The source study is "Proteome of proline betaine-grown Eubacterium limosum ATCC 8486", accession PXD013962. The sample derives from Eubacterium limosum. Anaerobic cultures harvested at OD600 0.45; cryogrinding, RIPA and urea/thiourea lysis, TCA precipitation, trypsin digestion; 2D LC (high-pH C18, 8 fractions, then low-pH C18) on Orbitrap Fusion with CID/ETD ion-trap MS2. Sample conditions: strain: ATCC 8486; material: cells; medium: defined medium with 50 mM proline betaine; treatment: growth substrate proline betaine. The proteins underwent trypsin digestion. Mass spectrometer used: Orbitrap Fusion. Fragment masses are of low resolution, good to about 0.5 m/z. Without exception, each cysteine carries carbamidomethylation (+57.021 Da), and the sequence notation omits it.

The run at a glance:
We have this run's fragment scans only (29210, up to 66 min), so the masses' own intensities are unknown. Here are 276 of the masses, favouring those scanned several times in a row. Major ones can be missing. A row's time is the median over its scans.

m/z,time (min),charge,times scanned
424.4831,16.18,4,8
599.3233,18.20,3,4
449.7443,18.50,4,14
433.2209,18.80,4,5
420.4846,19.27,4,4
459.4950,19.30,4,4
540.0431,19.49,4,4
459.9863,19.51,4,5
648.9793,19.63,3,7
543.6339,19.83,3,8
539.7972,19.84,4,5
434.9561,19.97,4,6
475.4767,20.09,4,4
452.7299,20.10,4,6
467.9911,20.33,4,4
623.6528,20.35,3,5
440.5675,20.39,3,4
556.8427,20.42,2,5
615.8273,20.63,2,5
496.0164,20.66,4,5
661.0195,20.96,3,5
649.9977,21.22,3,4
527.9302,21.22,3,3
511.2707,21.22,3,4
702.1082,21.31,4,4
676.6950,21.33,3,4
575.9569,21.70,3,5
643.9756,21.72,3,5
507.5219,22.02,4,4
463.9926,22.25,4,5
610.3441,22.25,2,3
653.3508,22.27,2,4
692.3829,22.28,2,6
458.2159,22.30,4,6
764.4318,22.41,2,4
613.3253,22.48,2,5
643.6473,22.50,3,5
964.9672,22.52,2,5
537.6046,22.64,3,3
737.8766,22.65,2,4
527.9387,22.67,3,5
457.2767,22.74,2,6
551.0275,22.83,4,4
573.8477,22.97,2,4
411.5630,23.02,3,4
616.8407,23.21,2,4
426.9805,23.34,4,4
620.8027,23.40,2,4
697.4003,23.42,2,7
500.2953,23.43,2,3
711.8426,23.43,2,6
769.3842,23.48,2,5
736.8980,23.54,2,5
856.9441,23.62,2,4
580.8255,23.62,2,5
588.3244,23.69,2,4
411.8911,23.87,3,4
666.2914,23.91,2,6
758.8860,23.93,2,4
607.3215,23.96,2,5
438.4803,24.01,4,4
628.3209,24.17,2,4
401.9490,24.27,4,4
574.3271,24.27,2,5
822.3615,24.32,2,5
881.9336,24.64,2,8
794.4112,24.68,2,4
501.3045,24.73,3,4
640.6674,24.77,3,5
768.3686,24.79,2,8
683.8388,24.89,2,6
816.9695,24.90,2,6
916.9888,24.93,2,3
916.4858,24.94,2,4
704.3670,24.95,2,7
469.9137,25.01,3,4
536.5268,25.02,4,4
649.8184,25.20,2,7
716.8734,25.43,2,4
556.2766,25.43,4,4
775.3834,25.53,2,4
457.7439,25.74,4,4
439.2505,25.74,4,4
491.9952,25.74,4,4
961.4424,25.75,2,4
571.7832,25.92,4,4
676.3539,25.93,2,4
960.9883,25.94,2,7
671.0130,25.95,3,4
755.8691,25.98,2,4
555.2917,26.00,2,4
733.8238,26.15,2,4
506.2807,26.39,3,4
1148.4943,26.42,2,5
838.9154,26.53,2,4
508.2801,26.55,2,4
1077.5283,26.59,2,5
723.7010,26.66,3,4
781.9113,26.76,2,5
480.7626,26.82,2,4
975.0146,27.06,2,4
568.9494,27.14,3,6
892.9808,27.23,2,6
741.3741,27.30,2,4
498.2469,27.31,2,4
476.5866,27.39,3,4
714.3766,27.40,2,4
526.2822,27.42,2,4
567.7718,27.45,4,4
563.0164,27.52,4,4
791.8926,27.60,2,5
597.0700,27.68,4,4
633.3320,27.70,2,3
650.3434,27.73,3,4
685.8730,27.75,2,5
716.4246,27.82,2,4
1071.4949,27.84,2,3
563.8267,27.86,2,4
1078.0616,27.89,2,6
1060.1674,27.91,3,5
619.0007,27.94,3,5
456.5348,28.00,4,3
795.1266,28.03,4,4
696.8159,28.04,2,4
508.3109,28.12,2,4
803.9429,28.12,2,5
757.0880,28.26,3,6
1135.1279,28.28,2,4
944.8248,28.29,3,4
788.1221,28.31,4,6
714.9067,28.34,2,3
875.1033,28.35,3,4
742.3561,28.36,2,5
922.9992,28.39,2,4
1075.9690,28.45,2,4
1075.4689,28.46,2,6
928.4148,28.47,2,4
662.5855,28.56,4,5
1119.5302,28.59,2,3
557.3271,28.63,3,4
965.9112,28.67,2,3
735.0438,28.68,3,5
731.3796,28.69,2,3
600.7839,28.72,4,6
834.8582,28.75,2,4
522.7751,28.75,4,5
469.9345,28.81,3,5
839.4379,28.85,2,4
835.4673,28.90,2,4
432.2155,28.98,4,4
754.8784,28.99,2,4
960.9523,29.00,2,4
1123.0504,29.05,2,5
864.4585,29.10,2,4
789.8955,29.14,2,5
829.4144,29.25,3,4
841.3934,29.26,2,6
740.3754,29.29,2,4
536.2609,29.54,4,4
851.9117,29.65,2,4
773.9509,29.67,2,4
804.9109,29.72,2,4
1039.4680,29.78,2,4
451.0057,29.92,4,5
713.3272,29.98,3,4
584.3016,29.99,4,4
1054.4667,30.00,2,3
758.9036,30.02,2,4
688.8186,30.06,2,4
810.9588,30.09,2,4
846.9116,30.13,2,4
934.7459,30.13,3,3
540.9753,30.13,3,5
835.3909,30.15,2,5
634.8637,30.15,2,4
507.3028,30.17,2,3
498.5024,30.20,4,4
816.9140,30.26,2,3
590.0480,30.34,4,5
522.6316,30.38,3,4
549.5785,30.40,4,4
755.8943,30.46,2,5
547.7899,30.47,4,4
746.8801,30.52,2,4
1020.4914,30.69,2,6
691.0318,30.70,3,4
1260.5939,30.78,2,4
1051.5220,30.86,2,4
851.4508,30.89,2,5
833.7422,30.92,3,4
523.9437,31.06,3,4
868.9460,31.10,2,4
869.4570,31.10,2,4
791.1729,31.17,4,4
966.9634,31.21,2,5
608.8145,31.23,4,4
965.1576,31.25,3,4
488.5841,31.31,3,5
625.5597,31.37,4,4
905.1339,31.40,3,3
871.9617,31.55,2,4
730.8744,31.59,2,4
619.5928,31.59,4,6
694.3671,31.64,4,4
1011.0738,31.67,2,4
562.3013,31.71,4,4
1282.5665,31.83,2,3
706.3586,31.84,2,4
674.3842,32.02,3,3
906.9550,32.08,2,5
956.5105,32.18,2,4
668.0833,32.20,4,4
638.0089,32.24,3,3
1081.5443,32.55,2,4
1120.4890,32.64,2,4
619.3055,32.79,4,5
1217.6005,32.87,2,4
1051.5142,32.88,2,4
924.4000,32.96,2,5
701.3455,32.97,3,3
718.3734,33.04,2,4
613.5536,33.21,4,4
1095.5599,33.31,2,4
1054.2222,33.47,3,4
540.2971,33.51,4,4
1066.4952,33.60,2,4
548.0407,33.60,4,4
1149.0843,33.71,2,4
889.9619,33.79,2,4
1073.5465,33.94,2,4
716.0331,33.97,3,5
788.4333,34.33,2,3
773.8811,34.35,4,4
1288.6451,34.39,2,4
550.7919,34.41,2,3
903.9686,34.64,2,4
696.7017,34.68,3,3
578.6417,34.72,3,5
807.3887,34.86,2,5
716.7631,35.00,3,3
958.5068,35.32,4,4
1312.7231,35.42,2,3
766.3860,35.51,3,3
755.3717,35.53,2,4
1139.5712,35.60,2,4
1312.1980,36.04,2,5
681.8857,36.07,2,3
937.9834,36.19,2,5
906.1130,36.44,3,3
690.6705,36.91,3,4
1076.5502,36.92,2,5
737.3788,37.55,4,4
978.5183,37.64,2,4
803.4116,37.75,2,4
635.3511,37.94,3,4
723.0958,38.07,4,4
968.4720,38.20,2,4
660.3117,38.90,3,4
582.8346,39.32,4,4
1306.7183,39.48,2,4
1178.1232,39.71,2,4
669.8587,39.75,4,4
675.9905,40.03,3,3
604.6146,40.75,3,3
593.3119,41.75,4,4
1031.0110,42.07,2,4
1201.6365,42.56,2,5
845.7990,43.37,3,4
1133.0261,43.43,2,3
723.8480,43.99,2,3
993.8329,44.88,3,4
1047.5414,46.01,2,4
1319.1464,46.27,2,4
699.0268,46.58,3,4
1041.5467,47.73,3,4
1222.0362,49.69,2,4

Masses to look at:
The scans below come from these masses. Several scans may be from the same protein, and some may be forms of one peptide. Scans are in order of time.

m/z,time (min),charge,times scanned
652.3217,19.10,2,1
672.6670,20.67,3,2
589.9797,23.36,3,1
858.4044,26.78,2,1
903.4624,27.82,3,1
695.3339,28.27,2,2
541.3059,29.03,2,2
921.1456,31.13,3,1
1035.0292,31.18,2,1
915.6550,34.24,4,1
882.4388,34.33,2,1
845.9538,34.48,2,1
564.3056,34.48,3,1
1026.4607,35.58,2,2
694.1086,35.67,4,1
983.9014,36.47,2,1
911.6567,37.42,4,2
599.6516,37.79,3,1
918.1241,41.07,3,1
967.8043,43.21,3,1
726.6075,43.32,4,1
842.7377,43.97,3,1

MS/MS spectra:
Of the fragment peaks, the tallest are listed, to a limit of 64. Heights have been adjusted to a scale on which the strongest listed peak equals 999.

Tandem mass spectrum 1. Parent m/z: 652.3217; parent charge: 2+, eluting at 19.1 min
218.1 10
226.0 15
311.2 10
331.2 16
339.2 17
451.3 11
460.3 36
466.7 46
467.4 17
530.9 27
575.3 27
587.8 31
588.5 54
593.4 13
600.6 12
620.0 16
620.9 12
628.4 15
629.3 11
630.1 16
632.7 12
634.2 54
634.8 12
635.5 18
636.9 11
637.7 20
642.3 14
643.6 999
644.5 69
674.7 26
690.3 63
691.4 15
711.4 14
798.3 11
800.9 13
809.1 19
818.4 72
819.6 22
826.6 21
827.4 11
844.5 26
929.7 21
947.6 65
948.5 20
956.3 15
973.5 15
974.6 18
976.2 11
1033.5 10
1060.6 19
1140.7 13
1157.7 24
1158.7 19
Fragment annotation: y4 (460.3) | y5 +D (575.3) | y6 +D (690.3) | y7 +K (818.4) | y8 +E (947.6) | y9^2 +L (530.9) | y10^2 +N (587.8) | b7 (844.5) | precursor-H2O^2 (643.6) | y6 M+1 (691.4) | y8 M+1 (948.5)
Assignment: ENLEKDDELAK, near certain

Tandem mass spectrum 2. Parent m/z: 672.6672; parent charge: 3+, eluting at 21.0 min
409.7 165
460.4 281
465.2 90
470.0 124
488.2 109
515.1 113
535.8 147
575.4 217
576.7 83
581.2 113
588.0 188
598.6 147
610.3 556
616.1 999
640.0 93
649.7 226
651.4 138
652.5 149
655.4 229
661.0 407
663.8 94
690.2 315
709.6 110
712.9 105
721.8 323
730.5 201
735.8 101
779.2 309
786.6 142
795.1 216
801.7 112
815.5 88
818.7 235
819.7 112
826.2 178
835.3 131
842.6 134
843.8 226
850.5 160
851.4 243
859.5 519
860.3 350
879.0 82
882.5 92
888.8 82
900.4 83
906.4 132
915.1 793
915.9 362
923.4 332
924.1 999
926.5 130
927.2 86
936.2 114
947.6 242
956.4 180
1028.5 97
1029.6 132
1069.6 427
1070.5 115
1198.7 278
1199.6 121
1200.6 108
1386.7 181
Compared with scan 1, this peptide measures about 712.35 Da heavier. Shared peaks include scan 1's y4, y5, y6, y7, y8 and y10^2.
Fragment annotation: y4 (460.4) | y5 +D (575.4) | y6 +D (690.2) | y7 +K (818.7) | y8 +E (947.6) | y10^2 +NL (588.0) | y11^2 +E (652.5) | y12^2 +R (730.5) | y13^2 +E (795.1) | y14^2 +E (859.5) | y15^2 +Q (923.4) | y15^3 (616.1) | b7 (842.6) | b8 +N (956.4) | b9 +L (1069.6) | b10 +E (1198.7) | b11^2 +K (663.8) | b12^2 +D (721.8) | b13^2 +D (779.2) | b14^2 +E (843.8) | b8-H2O^2 (470.0) | y7 M+1 (819.7) | b9 M+1 (1070.5) | b10 M+1 (1199.6)
Assignment: AVQEERENLEKDDELAK, near certain

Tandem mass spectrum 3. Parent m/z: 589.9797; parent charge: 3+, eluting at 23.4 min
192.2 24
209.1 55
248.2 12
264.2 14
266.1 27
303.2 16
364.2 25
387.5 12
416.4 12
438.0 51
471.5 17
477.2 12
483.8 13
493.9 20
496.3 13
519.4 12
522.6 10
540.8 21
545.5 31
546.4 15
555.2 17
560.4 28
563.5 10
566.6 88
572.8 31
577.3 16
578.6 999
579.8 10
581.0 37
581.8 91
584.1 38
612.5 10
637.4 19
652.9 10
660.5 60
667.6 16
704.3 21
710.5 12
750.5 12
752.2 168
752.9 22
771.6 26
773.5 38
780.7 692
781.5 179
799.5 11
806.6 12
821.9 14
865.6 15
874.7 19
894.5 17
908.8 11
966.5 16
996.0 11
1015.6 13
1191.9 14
Fragment annotation: y4 (545.5) | y6 +LD (773.5) | y7^2 +T (438.0) | y13^2 (752.2) | y14^2 +G (780.7) | y15^3 +H (566.6) | b2 +AH (209.1) | b3 +G (266.1) | y14-H2O^2 (771.6) | precursor-H2O^3 (584.1) | y4 M+1 (546.4)
Assignment: AHGPTITSETLDEIKR, near certain

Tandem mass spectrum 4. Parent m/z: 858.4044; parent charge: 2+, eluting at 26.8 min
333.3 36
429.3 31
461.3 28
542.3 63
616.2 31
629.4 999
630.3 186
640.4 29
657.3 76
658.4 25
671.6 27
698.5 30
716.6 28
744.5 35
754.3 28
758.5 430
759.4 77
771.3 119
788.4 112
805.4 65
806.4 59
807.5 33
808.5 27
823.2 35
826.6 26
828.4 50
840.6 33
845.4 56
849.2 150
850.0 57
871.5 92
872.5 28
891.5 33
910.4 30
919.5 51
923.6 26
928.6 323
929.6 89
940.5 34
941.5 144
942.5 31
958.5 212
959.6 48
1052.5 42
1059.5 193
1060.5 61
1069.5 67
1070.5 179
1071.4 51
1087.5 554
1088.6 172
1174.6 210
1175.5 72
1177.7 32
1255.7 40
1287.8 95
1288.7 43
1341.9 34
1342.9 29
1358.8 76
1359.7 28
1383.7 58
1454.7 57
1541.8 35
Fragment annotation: y3 +ASR (333.3) | y4 +Q (461.3) | y6 +PA (629.4) | y7 +E (758.5) | y8 +L (871.5) | y9 +G (928.6) | y10 +M (1059.5) | y11 +D (1174.6) | y12 +L (1287.8) | y13 +A (1358.8) | y14^2 +E (744.5) | b4 (429.3) | b5 +L (542.3) | b6 +D (657.3) | b7 +M (788.4) | b8 +G (845.4) | b9 +L (958.5) | b10 +E (1087.5) | b12 +PA (1255.7) | b13 +Q (1383.7) | b14 +A (1454.7) | b15 +S (1541.8) | b6-NH3 (640.4) | b7-NH3 (771.3) | b8-NH3 (828.4) | b9-H2O (940.5) | b9-NH3 (941.5) | b10-H2O (1069.5) | b10-NH3 (1070.5) | precursor-H2O^2 (849.2) | y6 M+1 (630.3) | b6 M+1 (658.4) | y7 M+1 (759.4) | y8 M+1 (872.5) | y9 M+1 (929.6) | b9-NH3 M+1 (942.5) | b9 M+1 (959.6) | y10 M+1 (1060.5) | b10-NH3 M+1 (1071.4) | b10 M+1 (1088.6) | y11 M+1 (1175.5) | y12 M+1 (1288.7) | y13 M+1 (1359.7)
Assignment: NNEALDMGLEPAQASR, near certain

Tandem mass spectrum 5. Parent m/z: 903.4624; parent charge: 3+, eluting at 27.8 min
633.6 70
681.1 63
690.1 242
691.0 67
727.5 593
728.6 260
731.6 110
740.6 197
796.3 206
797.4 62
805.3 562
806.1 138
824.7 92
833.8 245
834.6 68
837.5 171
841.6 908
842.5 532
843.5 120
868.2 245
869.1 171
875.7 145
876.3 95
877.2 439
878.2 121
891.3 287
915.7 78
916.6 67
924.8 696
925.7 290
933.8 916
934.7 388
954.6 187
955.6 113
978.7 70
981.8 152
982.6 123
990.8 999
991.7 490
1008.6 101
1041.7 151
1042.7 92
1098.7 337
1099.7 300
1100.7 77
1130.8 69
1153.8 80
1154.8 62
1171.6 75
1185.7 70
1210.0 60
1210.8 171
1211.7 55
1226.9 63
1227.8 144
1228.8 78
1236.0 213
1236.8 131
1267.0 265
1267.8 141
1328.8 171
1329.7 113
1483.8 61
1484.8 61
Fragment annotation: y6 (727.5) | y7 +N (841.6) | y8 +I (954.6) | y9 +S (1041.7) | y10 +G (1098.7) | y11 +E (1227.8) | y12 +T (1328.8) | y18^2 (978.7) | y23^2 (1236.0) | b10 (1008.6) | b12^2 +QE (633.6) | b13^2 +I (690.1) | b14^2 +T (740.6) | b15^2 +E (805.3) | b16^2 +G (833.8) | b17^2 +S (877.2) | b18^2 +I (933.8) | b19^2 +N (990.8) | b22^2 +PND (1153.8) | b24^2 +IL (1267.0) | b13-H2O^2 (681.1) | b14-H2O^2 (731.6) | b17-H2O^2 (868.2) | b18-H2O^2 (924.8) | b19-H2O^2 (981.8) | y6 M+1 (728.6) | y7 M+1 (842.5) | y8 M+1 (955.6) | y9 M+1 (1042.7) | y11 M+1 (1228.8) | y12 M+1 (1329.7)
Assignment: VHTGDKIEAGQEITEGSINPNDILR with an M+2 precursor, very likely; alternatively VHTGDKIEAGQ[Deamidated]EITEGSINPNDILR with an M+1 precursor, long shot
The extra dalton could be deamidation or an isotope peak.

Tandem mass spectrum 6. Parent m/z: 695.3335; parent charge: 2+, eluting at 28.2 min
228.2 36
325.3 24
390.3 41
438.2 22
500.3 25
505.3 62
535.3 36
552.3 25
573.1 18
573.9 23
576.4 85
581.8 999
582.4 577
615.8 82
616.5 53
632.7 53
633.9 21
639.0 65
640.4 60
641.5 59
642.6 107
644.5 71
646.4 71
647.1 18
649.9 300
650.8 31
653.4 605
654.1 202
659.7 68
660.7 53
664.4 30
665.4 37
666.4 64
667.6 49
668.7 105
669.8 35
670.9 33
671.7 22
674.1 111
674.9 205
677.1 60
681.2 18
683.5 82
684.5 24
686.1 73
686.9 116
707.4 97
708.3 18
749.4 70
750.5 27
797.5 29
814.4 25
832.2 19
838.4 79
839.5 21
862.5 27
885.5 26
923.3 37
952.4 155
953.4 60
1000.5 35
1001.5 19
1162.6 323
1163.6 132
Fragment annotation: y4 (390.3) | y5 +D (505.3) | y6 +A (576.4) | y7 +M (707.4) | y8 +M (838.4) | y9 +N (952.4) | y11 +PI (1162.6) | y11^2 (581.8) | y12^2 +N (639.0) | b3 +LNP (325.3) | b4 +I (438.2) | b5 +N (552.3) | b6 +M (683.5) | b7 +M (814.4) | b8 +A (885.5) | b9 +D (1000.5) | b5-NH3 (535.3) | b6-H2O (665.4) | b6-NH3 (666.4) | b7-NH3 (797.5) | b6 M+1 (684.5) | y7 M+1 (708.3) | y8 M+1 (839.5) | y9 M+1 (953.4) | b9 M+1 (1001.5) | y11 M+1 (1163.6)
Assignment: LNPINMMADSGAR, near certain

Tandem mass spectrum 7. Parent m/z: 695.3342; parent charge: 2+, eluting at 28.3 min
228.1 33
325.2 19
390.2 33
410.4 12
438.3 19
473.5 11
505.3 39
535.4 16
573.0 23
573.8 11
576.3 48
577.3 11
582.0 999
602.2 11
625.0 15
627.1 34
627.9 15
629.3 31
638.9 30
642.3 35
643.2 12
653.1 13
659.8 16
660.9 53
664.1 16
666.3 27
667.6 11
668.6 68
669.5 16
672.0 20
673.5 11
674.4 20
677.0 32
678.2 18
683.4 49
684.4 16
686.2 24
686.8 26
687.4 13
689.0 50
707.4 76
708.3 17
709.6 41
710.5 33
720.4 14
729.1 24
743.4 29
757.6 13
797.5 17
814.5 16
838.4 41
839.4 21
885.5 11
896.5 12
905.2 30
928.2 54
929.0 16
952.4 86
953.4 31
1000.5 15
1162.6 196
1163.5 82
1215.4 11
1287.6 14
The same precursor as scan 6 and at about the same time. Shared peaks include that scan's y5, y6, y7, y8, y9, y11, y11^2 and y12^2.
Fragment annotation: y4 (390.2) | y5 +D (505.3) | y6 +A (576.3) | y7 +M (707.4) | y8 +M (838.4) | y9 +N (952.4) | y11 +PI (1162.6) | y11^2 (582.0) | y12^2 +N (638.9) | b6 (683.4) | b6-NH3 (666.3) | y6 M+1 (577.3) | b6 M+1 (684.4) | y7 M+1 (708.3) | y8 M+1 (839.4) | y9 M+1 (953.4) | y11 M+1 (1163.5)
Assignment: LNPINMMADSGAR, near certain

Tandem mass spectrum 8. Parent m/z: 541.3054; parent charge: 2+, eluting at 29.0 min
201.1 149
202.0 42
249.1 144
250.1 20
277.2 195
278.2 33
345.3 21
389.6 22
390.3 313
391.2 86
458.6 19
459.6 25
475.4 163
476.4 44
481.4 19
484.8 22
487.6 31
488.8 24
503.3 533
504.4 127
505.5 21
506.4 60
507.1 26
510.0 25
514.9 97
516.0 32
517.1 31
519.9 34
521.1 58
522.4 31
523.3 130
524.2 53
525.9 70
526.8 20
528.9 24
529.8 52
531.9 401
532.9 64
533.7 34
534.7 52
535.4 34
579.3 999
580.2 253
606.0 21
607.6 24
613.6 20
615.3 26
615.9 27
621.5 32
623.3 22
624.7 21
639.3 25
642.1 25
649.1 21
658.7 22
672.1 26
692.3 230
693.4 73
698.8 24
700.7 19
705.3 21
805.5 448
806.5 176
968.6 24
Fragment annotation: y5 (579.3) | y6 +I (692.3) | y7 +L (805.5) | y8 +Y (968.6) | y8^2 (484.8) | b2 +IY (277.2) | b3 +L (390.3) | b4 +I (503.3) | a2 (249.1) | a4 (475.4) | precursor-H2O^2 (531.9) | b3 M+1 (391.2) | b4 M+1 (504.4) | y5 M+1 (580.2) | y6 M+1 (693.4) | y7 M+1 (806.5)
Assignment: IYLIPYGSR, near certain

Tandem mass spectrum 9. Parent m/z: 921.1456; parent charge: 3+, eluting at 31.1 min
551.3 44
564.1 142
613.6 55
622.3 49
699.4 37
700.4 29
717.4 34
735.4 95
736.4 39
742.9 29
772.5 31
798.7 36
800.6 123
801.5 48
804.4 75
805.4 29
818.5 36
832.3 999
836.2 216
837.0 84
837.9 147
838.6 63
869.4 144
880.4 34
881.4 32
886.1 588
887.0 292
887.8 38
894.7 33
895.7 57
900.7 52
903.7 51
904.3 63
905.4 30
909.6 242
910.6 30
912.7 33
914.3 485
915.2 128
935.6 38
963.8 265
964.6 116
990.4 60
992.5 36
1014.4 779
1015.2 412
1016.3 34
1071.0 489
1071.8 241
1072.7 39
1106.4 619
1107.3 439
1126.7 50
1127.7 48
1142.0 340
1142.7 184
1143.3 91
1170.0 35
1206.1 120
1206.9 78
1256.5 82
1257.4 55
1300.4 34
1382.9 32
Fragment annotation: y10 (1126.7) | y10^2 (564.1) | y13^2 +MQV (742.9) | y14^2 +D (800.6) | y15^2 +A (836.2) | y17^2 +GV (914.3) | y18^2 +V (963.8) | y19^2 +T (1014.4) | y20^2 +I (1071.0) | y21^2 +A (1106.4) | y22^2 +A (1142.0) | y23^2 +Q (1206.1) | y24^2 +T (1256.5) | y24^3 (837.9) | b5 (551.3) | b6 +A (622.3) | b7 +I (735.4) | b9 +TV (935.6) | b10 +G (992.5) | b18^2 (895.7) | b7-H2O (717.4) | b7 M+1 (736.4)
Assignment: YSTQAAITVGVADMQVPGNKEEILAR, near certain

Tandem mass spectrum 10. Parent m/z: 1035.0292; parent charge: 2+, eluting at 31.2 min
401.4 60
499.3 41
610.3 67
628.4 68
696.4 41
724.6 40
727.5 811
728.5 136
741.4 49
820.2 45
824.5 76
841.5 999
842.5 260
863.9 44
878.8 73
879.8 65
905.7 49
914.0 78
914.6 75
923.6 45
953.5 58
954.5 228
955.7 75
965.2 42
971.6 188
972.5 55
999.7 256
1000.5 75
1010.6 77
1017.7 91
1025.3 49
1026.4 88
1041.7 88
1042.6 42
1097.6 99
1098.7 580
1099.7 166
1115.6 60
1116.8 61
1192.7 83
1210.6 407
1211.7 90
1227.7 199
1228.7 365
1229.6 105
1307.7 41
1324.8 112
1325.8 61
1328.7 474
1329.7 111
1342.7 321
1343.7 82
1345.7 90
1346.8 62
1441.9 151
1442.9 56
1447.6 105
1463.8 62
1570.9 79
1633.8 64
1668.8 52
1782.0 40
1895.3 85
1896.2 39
Fragment annotation: y3 +ILR (401.4) | y6 +PND (727.5) | y7 +N (841.5) | y9 +SI (1041.7) | y10 +G (1098.7) | y11 +E (1227.7) | y12 +T (1328.7) | y13 +I (1441.9) | y14 +E (1570.9) | y17^2 +AGQ (914.0) | b6 (628.4) | b7 +I (741.4) | b8 +T (842.5) | b9 +E (971.6) | b11 +GS (1115.6) | b12 +I (1228.7) | b13 +N (1342.7) | b16 +PND (1668.8) | b17 +I (1782.0) | b6-H2O (610.3) | b7-NH3 (724.6) | b9-H2O (953.5) | b10-H2O (1010.6) | b11-H2O (1097.6) | b13-H2O (1324.8) | y8 or b9-NH3 (954.5) | b12-H2O or y11-NH3 (1210.6) | precursor-H2O^2 (1026.4) | y6 M+1 (728.5) | b9 M+1 (972.5) | y9 M+1 (1042.6) | y10 M+1 (1099.7) | b12 M+1 (1229.6) | b13-H2O M+1 (1325.8) | y12 M+1 (1329.7) | b13 M+1 (1343.7) | y13 M+1 (1442.9)
Assignment: IEAGQEITEGSINPNDILR, near certain

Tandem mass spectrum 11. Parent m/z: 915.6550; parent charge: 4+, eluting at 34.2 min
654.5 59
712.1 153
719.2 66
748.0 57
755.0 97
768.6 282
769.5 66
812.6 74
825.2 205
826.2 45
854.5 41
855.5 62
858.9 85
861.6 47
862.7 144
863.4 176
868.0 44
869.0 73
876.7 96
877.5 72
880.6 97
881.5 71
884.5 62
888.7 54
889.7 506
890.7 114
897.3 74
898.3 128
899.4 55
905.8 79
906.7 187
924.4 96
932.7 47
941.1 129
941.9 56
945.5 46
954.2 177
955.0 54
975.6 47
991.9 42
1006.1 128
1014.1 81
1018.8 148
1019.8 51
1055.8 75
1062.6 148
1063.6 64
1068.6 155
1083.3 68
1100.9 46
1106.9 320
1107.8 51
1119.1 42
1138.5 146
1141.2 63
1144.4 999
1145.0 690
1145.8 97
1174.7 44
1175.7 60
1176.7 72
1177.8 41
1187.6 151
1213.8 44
Fragment annotation: y12^2 (712.1) | y13^2 +I (768.6) | y15^2 +EL (889.7) | y16^2 +E (954.2) | y17^2 +E (1018.8) | y25^3 (1014.1) | y27^3 +DY (1106.9) | y28^3 +L (1144.4) | y29^3 +E (1187.6) | b16^2 (1006.1) | b17^2 +L (1062.6) | a7 (863.4) | y22^3 or y15-H2O^2 (880.6)
Assignment: VELDYDREDEDDEEEELIDDM[Oxidation]IKDDITNVK with an M+1 precursor, near certain

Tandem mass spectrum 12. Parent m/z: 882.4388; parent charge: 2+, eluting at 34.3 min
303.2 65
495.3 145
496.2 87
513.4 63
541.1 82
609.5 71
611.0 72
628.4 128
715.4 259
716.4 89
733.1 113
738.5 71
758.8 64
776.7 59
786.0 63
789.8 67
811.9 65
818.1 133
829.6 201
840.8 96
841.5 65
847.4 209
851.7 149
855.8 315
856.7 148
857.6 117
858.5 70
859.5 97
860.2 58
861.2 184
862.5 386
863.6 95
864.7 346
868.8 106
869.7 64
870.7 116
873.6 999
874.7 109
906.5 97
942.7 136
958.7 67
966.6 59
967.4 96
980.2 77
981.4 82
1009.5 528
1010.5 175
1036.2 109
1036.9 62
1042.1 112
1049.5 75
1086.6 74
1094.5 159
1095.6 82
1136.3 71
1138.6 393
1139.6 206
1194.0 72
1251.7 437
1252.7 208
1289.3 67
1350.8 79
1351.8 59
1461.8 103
Fragment annotation: y3 +GAR (303.2) | y6 +STH (628.4) | y7 +S (715.4) | y8 +F (862.5) | y9 +F (1009.5) | y10 +E (1138.6) | y11 +L (1251.7) | y12 +V (1350.8) | y13^2 +N (733.1) | y15^2 +GL (818.1) | b5 (513.4) | b9 (1049.5) | b13 (1461.8) | b5-H2O (495.3) | b6-NH3 (609.5) | b7-NH3 (738.5) | precursor-H2O^2 (873.6) | y7 M+1 (716.4) | y8 M+1 (863.6) | y9 M+1 (1010.5) | y10 M+1 (1139.6) | y11 M+1 (1252.7) | y12 M+1 (1351.8)
Assignment: EGLNVLEFFSSTHGAR, near certain

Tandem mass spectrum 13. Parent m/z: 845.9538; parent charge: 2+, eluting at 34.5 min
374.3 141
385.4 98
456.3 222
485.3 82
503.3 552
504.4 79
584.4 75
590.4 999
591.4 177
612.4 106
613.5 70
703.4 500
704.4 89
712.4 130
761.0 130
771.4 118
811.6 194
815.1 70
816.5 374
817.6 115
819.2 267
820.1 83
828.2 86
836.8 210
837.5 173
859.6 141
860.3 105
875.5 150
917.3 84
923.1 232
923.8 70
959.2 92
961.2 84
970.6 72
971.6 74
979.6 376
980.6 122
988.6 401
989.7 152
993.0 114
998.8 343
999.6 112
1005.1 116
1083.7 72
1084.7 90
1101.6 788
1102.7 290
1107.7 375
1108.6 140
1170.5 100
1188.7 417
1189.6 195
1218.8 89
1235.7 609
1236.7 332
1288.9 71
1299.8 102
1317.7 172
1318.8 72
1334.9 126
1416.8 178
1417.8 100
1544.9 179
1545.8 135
Fragment annotation: y3 +VQK (374.3) | y4 +E (503.3) | y5 +S (590.4) | y6 +L (703.4) | y7 +L (816.5) | y8 +Y (979.6) | y9 +Q (1107.7) | y10 +Q (1235.7) | y11 +V (1334.9) | y13^2 +DA (761.0) | b5 (456.3) | b6 +Q (584.4) | b7 +Q (712.4) | b8 +Y (875.5) | b9 +L (988.6) | b10 +L (1101.6) | b11 +S (1188.7) | b12 +E (1317.7) | b13 +V (1416.8) | b14 +Q (1544.9) | y4-H2O (485.3) | b9-H2O (970.6) | b9-NH3 (971.6) | b10-H2O (1083.7) | b10-NH3 (1084.7) | b12-H2O (1299.8) | precursor-H2O^2 (836.8) | y4 M+1 (504.4) | y5 M+1 (591.4) | y6 M+1 (704.4) | y8 M+1 (980.6) | b9 M+1 (989.7) | b10 M+1 (1102.7) | y9 M+1 (1108.6) | b11 M+1 (1189.6) | y10 M+1 (1236.7) | b12 M+1 (1318.8) | b13 M+1 (1417.8) | b14 M+1 (1545.8)
Assignment: GIDAVQQYLLSEVQK, near certain

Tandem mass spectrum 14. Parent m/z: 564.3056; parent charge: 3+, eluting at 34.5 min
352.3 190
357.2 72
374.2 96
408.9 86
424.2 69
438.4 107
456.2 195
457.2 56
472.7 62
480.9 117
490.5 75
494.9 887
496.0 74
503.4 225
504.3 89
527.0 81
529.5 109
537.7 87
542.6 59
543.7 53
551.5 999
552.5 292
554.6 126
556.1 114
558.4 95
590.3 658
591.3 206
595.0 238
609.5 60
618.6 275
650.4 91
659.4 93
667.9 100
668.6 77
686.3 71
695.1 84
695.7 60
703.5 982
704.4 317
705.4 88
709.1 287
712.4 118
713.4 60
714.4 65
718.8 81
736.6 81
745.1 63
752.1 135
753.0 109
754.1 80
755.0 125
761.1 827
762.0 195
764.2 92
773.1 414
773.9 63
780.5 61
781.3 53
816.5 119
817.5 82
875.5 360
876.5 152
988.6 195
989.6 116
The same neutral mass as scan 13, in a different charge state and at about the same time. Recurring here: that scan's b8, b9, y3, y4, y5, y6, y7 and y13^2.
Fragment annotation: y3 +VQK (374.2) | y4 +E (503.4) | y5 +S (590.3) | y6 +L (703.5) | y6^2 (352.3) | y7 +L (816.5) | y7^2 (408.9) | y8^2 +Y (490.5) | y9^2 +Q (554.6) | y10^2 +Q (618.6) | y11^2 +V (667.9) | y13^2 +DA (761.1) | b4 (357.2) | b5 +V (456.2) | b7 +QQ (712.4) | b8 +Y (875.5) | b9 +L (988.6) | b9^2 (494.9) | b10^2 +L (551.5) | b11^2 +S (595.0) | b13^2 +EV (709.1) | b14^2 +Q (773.1) | y6-NH3 (686.3) | y10-H2O^2 (609.5) | b12-H2O^2 (650.4) | b8^2 or b5-H2O (438.4) | precursor-H2O^3 (558.4) | b5 M+1 (457.2) | y4 M+1 (504.3) | y5 M+1 (591.3) | y6 M+1 (704.4) | b7 M+1 (713.4) | b8 M+1 (876.5) | b9 M+1 (989.6)
Assignment: GIDAVQQYLLSEVQK, near certain

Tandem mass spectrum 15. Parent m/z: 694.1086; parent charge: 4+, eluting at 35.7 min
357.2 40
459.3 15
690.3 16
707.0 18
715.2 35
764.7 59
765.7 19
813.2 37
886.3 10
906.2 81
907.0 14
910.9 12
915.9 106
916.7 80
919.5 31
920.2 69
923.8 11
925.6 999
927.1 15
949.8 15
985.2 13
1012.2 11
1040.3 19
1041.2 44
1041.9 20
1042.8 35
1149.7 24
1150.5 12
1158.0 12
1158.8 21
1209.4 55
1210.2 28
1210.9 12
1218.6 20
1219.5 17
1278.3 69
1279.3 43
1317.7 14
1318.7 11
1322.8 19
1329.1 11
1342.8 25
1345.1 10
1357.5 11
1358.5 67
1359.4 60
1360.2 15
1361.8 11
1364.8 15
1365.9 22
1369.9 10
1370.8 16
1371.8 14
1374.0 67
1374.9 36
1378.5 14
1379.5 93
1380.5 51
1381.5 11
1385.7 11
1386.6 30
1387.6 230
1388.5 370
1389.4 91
Fragment annotation: no ion series assigned
Assignment: no confident match

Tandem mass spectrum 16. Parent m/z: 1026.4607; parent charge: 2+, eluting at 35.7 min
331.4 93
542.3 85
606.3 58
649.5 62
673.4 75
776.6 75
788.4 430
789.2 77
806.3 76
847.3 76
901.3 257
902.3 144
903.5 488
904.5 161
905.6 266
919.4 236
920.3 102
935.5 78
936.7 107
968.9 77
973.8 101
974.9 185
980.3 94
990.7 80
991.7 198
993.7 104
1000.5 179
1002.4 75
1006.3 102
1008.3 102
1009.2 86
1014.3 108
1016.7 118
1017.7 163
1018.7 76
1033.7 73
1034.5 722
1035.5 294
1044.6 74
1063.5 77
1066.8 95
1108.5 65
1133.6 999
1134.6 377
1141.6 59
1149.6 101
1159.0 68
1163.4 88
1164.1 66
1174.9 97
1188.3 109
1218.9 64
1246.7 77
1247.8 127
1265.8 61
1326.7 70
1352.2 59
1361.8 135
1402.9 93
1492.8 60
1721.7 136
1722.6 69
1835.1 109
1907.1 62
Fragment annotation: y3 +LAK (331.4) | y6 +DNI (673.4) | y7 +D (788.4) | y8 +D (903.5) | y9 +M (1034.5) | y10 +V (1133.6) | y11 +I (1246.7) | y12 +D (1361.8) | y13 +M (1492.8) | y16^2 +SDD (905.6) | b7 (806.3) | b8 +I (919.4) | b10 +VM (1149.6) | b15 (1721.7) | b5-H2O (542.3) | b8-H2O (901.3) | b9-H2O (1000.5) | precursor-H2O^2 (1017.7) | y7 M+1 (789.2) | b8-H2O M+1 (902.3) | y8 M+1 (904.5) | b8 M+1 (920.3) | y9 M+1 (1035.5) | y10 M+1 (1134.6) | b15 M+1 (1722.6)
Assignment: ELSDDMDIVMDDDNILAK, near certain

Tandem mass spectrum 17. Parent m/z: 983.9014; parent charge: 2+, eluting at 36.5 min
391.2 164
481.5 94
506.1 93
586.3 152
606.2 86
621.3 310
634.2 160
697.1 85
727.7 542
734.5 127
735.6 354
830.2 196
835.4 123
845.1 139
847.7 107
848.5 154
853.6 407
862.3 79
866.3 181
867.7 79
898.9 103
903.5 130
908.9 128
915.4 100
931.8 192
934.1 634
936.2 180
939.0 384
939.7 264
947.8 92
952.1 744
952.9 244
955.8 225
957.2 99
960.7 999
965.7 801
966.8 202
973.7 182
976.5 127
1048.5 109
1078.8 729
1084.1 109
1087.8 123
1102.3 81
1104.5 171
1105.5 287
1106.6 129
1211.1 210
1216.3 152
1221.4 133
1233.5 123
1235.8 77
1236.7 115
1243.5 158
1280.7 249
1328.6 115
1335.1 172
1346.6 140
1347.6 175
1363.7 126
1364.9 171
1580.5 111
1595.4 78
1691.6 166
Fragment annotation: y3 +MIK (391.2) | y4 +D (506.1) | y5 +D (621.3) | y6 +I (734.5) | y8 +EL (976.5) | y9 +E (1105.5) | y11 +EE (1363.7) | b7 (862.3) | b10 +EEL (1233.5) | b5-H2O (586.3) | b9-H2O (1102.3) | b11-H2O (1328.6) | b11 or y11-NH3 (1346.6) | y9 M+1 (1106.6)
Assignment: EDEDDEEEELIDDMIK, near certain

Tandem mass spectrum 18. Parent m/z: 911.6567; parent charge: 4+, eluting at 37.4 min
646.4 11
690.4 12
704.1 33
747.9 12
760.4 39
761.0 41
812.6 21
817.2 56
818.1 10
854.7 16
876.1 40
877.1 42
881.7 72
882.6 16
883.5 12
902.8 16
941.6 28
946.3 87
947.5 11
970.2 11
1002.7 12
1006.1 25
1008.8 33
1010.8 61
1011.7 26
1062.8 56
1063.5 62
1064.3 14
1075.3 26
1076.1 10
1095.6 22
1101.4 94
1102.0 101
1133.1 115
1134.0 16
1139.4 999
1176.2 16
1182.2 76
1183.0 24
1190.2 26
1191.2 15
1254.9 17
Fragment annotation: y13^2 (760.4) | y15^2 +EL (881.7) | y16^2 +E (946.3) | y17^2 +E (1010.8) | y18^2 +E (1075.3) | y20^2 +DD (1190.2) | y27^3 (1101.4) | b14^2 (877.1) | b15^2 +E (941.6) | b16^2 +E (1006.1)
Assignment: VELDYDREDEDDEEEELIDDMIKDDITNVK with an M+1 precursor, near certain

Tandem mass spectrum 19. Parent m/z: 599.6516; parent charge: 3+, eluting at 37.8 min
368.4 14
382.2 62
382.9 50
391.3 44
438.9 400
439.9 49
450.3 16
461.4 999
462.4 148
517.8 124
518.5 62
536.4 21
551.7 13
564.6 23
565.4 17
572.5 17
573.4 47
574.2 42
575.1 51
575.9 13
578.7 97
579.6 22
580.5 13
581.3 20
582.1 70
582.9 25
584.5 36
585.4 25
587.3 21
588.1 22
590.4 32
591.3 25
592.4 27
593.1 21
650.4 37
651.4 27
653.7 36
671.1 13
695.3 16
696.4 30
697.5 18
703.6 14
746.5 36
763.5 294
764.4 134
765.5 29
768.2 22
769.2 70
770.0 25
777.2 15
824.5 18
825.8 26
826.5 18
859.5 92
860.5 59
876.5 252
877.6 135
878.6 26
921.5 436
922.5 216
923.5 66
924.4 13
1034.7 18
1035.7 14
Fragment annotation: y6 (696.4) | y8 +PQ (921.5) | y8^2 (461.4) | y9^2 +L (517.8) | y13^2 (769.2) | b5 (650.4) | b6 +I (763.5) | b7 +L (876.5) | b7^2 (438.9) | b6-NH3 (746.5) | b7-NH3 (859.5) | y6 M+1 (697.5) | b6 M+1 (764.4) | b7-NH3 M+1 (860.5) | b7 M+1 (877.6) | y8 M+1 (922.5)
Assignment: FIFNQILPQDMGFVK, near certain

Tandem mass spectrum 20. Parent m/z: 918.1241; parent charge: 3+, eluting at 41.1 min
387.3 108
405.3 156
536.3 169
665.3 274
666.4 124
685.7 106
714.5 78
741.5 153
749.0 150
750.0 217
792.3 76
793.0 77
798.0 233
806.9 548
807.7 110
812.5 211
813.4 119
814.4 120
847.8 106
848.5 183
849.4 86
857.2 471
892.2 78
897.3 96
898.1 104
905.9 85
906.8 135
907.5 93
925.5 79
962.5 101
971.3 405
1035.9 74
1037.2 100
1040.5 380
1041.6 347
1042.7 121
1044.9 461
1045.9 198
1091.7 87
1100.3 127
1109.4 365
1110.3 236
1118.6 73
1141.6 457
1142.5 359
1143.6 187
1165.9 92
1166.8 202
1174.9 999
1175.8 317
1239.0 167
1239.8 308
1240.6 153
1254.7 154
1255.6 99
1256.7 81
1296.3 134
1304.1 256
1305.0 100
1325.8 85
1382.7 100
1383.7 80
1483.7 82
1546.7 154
Fragment annotation: y3 +EEK (405.3) | y4 +M (536.3) | y5 +E (665.3) | y6 +F (812.5) | y7 +I (925.5) | y8 +D (1040.5) | y9 +T (1141.6) | y10 +L (1254.7) | y11 +A (1325.8) | y12 +G (1382.7) | y13 +T (1483.7) | b14^2 (714.5) | b15^2 +A (750.0) | b16^2 +L (806.9) | b17^2 +T (857.2) | b19^2 +DI (971.3) | b20^2 +F (1044.9) | b21^2 +E (1109.4) | b22^2 +M (1174.9) | b24^2 +EE (1304.1) | y3-H2O (387.3) | y7-H2O (907.5) | b21-H2O^2 (1100.3) | b22-H2O^2 (1165.9) | y5 M+1 (666.4) | y6 M+1 (813.4) | y9 M+1 (1142.5) | y10 M+1 (1255.6) | y12 M+1 (1383.7)
Assignment: VKIENAGDTDLITGALTDIFEMEEK, near certain

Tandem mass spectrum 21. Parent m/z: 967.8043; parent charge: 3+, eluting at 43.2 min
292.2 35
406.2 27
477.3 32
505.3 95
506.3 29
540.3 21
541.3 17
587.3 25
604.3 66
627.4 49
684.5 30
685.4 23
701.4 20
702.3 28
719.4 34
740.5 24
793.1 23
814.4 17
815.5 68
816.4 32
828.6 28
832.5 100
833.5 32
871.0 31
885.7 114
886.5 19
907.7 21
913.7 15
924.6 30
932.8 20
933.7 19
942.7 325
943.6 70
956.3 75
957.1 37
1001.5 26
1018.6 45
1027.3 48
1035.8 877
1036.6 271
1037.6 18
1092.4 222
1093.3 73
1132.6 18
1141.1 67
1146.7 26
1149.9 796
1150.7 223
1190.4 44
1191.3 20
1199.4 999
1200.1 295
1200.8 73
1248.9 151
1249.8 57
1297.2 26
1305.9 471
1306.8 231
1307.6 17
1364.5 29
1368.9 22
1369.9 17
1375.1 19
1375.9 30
Fragment annotation: y4 (540.3) | y5 +S (627.4) | y6 +L (740.5) | y8 +AL (924.6) | y12 (1368.9) | y14^2 +TD (793.1) | y15^2 +A (828.6) | y16^2 +N (885.7) | y17^2 +N (942.7) | y18^2 +W (1035.8) | y19^2 +I (1092.4) | y20^2 +D (1149.9) | y21^2 +V (1199.4) | y22^2 +V (1248.9) | y23^2 +N (1305.9) | b2 +YQ (292.2) | b3 +N (406.2) | b4 +V (505.3) | b5 +V (604.3) | b6 +D (719.4) | b7 +I (832.5) | b8 +W (1018.6) | b9 +N (1132.6) | b5-NH3 (587.3) | b6-NH3 (702.3) | b7-NH3 (815.5) | b8-NH3 (1001.5) | a4 (477.3) | b4 M+1 (506.3) | b7-NH3 M+1 (816.4) | b7 M+1 (833.5) | y12 M+1 (1369.9)
Assignment: YQNVVDIWNNATDEVTDALLSHLDR, near certain

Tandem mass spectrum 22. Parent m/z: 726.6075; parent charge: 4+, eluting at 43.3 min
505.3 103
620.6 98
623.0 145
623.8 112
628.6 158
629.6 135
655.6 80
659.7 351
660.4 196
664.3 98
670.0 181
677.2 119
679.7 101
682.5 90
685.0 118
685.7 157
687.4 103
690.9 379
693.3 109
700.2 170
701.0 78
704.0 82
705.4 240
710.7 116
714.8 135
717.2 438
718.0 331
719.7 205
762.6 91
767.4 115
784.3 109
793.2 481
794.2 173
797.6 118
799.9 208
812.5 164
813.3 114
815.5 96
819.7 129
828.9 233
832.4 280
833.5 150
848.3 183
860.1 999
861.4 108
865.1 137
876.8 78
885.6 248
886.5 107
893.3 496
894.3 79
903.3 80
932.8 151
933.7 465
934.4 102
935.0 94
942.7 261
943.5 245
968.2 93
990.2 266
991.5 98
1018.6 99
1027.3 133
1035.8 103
Fragment annotation: y14^2 (793.2) | y16^2 +NA (885.6) | y17^2 +N (942.7) | y18^2 +W (1035.8) | y18^3 (690.9) | b4 (505.3) | b7 +VDI (832.4) | b8 +W (1018.6) | b13^2 (767.4) | b7 M+1 (833.5)
Assignment: YQNVVDIWNNATDEVTDALLSHLDR with an M+2 precursor, very likely

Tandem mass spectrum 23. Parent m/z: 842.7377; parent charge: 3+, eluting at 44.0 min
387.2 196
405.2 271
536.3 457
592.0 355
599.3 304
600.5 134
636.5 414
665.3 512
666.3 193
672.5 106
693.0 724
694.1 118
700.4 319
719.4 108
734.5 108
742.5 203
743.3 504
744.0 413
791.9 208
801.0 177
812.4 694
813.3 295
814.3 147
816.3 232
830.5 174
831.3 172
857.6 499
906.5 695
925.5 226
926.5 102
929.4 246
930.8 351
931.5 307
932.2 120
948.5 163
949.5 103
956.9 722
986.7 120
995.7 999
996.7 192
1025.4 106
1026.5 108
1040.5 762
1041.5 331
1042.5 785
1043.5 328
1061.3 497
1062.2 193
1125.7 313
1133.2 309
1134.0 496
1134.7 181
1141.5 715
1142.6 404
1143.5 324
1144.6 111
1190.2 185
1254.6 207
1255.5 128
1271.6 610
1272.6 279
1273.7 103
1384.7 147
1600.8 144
Fragment annotation: y3 +EEK (405.2) | y4 +M (536.3) | y5 +E (665.3) | y6 +F (812.4) | y7 +I (925.5) | y8 +D (1040.5) | y9 +T (1141.5) | y10 +L (1254.6) | y13^2 +TGA (742.5) | b8 (816.3) | b9 +L (929.4) | b10 +I (1042.5) | b13 +TGA (1271.6) | b13^2 (636.5) | b14 +L (1384.7) | b14^2 (693.0) | b15^2 +T (743.3) | b16 +D (1600.8) | b16^2 (801.0) | b17^2 +I (857.6) | b18^2 +F (930.8) | b19^2 +E (995.7) | b20^2 +M (1061.3) | b21^2 +E (1125.7) | b22^2 +E (1190.2) | y3-H2O (387.2) | b10-NH3 (1025.4) | b12-H2O^2 (592.0) | b15-H2O^2 (734.5) | b16-H2O^2 (791.9) | b19-H2O^2 (986.7) | y5 M+1 (666.3) | y6 M+1 (813.3) | y7 M+1 (926.5) | y8 M+1 (1041.5) | b10 M+1 (1043.5) | y9 M+1 (1142.6) | y10 M+1 (1255.5) | b13 M+1 (1272.6)
Assignment: IENAGDTDLITGALTDIFEMEEK with an M+1 precursor, near certain

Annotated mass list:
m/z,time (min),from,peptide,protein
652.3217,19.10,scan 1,ENLEKDDELAK,rpoC
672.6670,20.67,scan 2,AVQEERENLEKDDELAK,rpoC
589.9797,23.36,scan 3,AHGPTITSETLDEIKR,rpoC
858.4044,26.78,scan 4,NNEALDMGLEPAQASR,rpoC
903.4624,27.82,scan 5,VHTGDKIEAGQEITEGSINPNDILR with an M+2 precursor,rpoC
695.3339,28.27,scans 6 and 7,LNPINMMADSGAR,rpoC
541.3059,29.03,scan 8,IYLIPYGSR,rpoC
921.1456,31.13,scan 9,YSTQAAITVGVADMQVPGNKEEILAR,rpoC
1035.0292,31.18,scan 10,IEAGQEITEGSINPNDILR,rpoC
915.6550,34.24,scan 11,VELDYDREDEDDEEEELIDDM[Oxidation]IKDDITNVK with an M+1 precursor,rpoC
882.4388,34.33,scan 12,EGLNVLEFFSSTHGAR,rpoC
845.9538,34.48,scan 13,GIDAVQQYLLSEVQK,rpoC
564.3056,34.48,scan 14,GIDAVQQYLLSEVQK,rpoC
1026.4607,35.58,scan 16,ELSDDMDIVMDDDNILAK,rpoC
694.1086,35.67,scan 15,not assigned,-
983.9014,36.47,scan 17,EDEDDEEEELIDDMIK,rpoC
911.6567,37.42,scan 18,VELDYDREDEDDEEEELIDDMIKDDITNVK with an M+1 precursor,rpoC
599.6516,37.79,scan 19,FIFNQILPQDMGFVK,rpoC
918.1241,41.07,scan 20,VKIENAGDTDLITGALTDIFEMEEK,rpoC
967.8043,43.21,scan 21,YQNVVDIWNNATDEVTDALLSHLDR,rpoC
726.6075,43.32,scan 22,YQNVVDIWNNATDEVTDALLSHLDR with an M+2 precursor,rpoC
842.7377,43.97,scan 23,IENAGDTDLITGALTDIFEMEEK with an M+1 precursor,rpoC

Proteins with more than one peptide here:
- Scans 1, 2, 3, 4, 5, 6, 7, 8, 9, 10, 11, 12, 13, 14, 16, 17, 18, 19, 20, 21, 22 and 23: 18 peptides of DNA-directed RNA polymerase subunit beta' (rpoC, A0ABT5US91). These scans cover residues 562-576, 607-622, 627-652, 675-712, 746-761, 977-985, 988-1012, 1015-1029, 1054-1094 and 1159-1223 of its 1250 residues.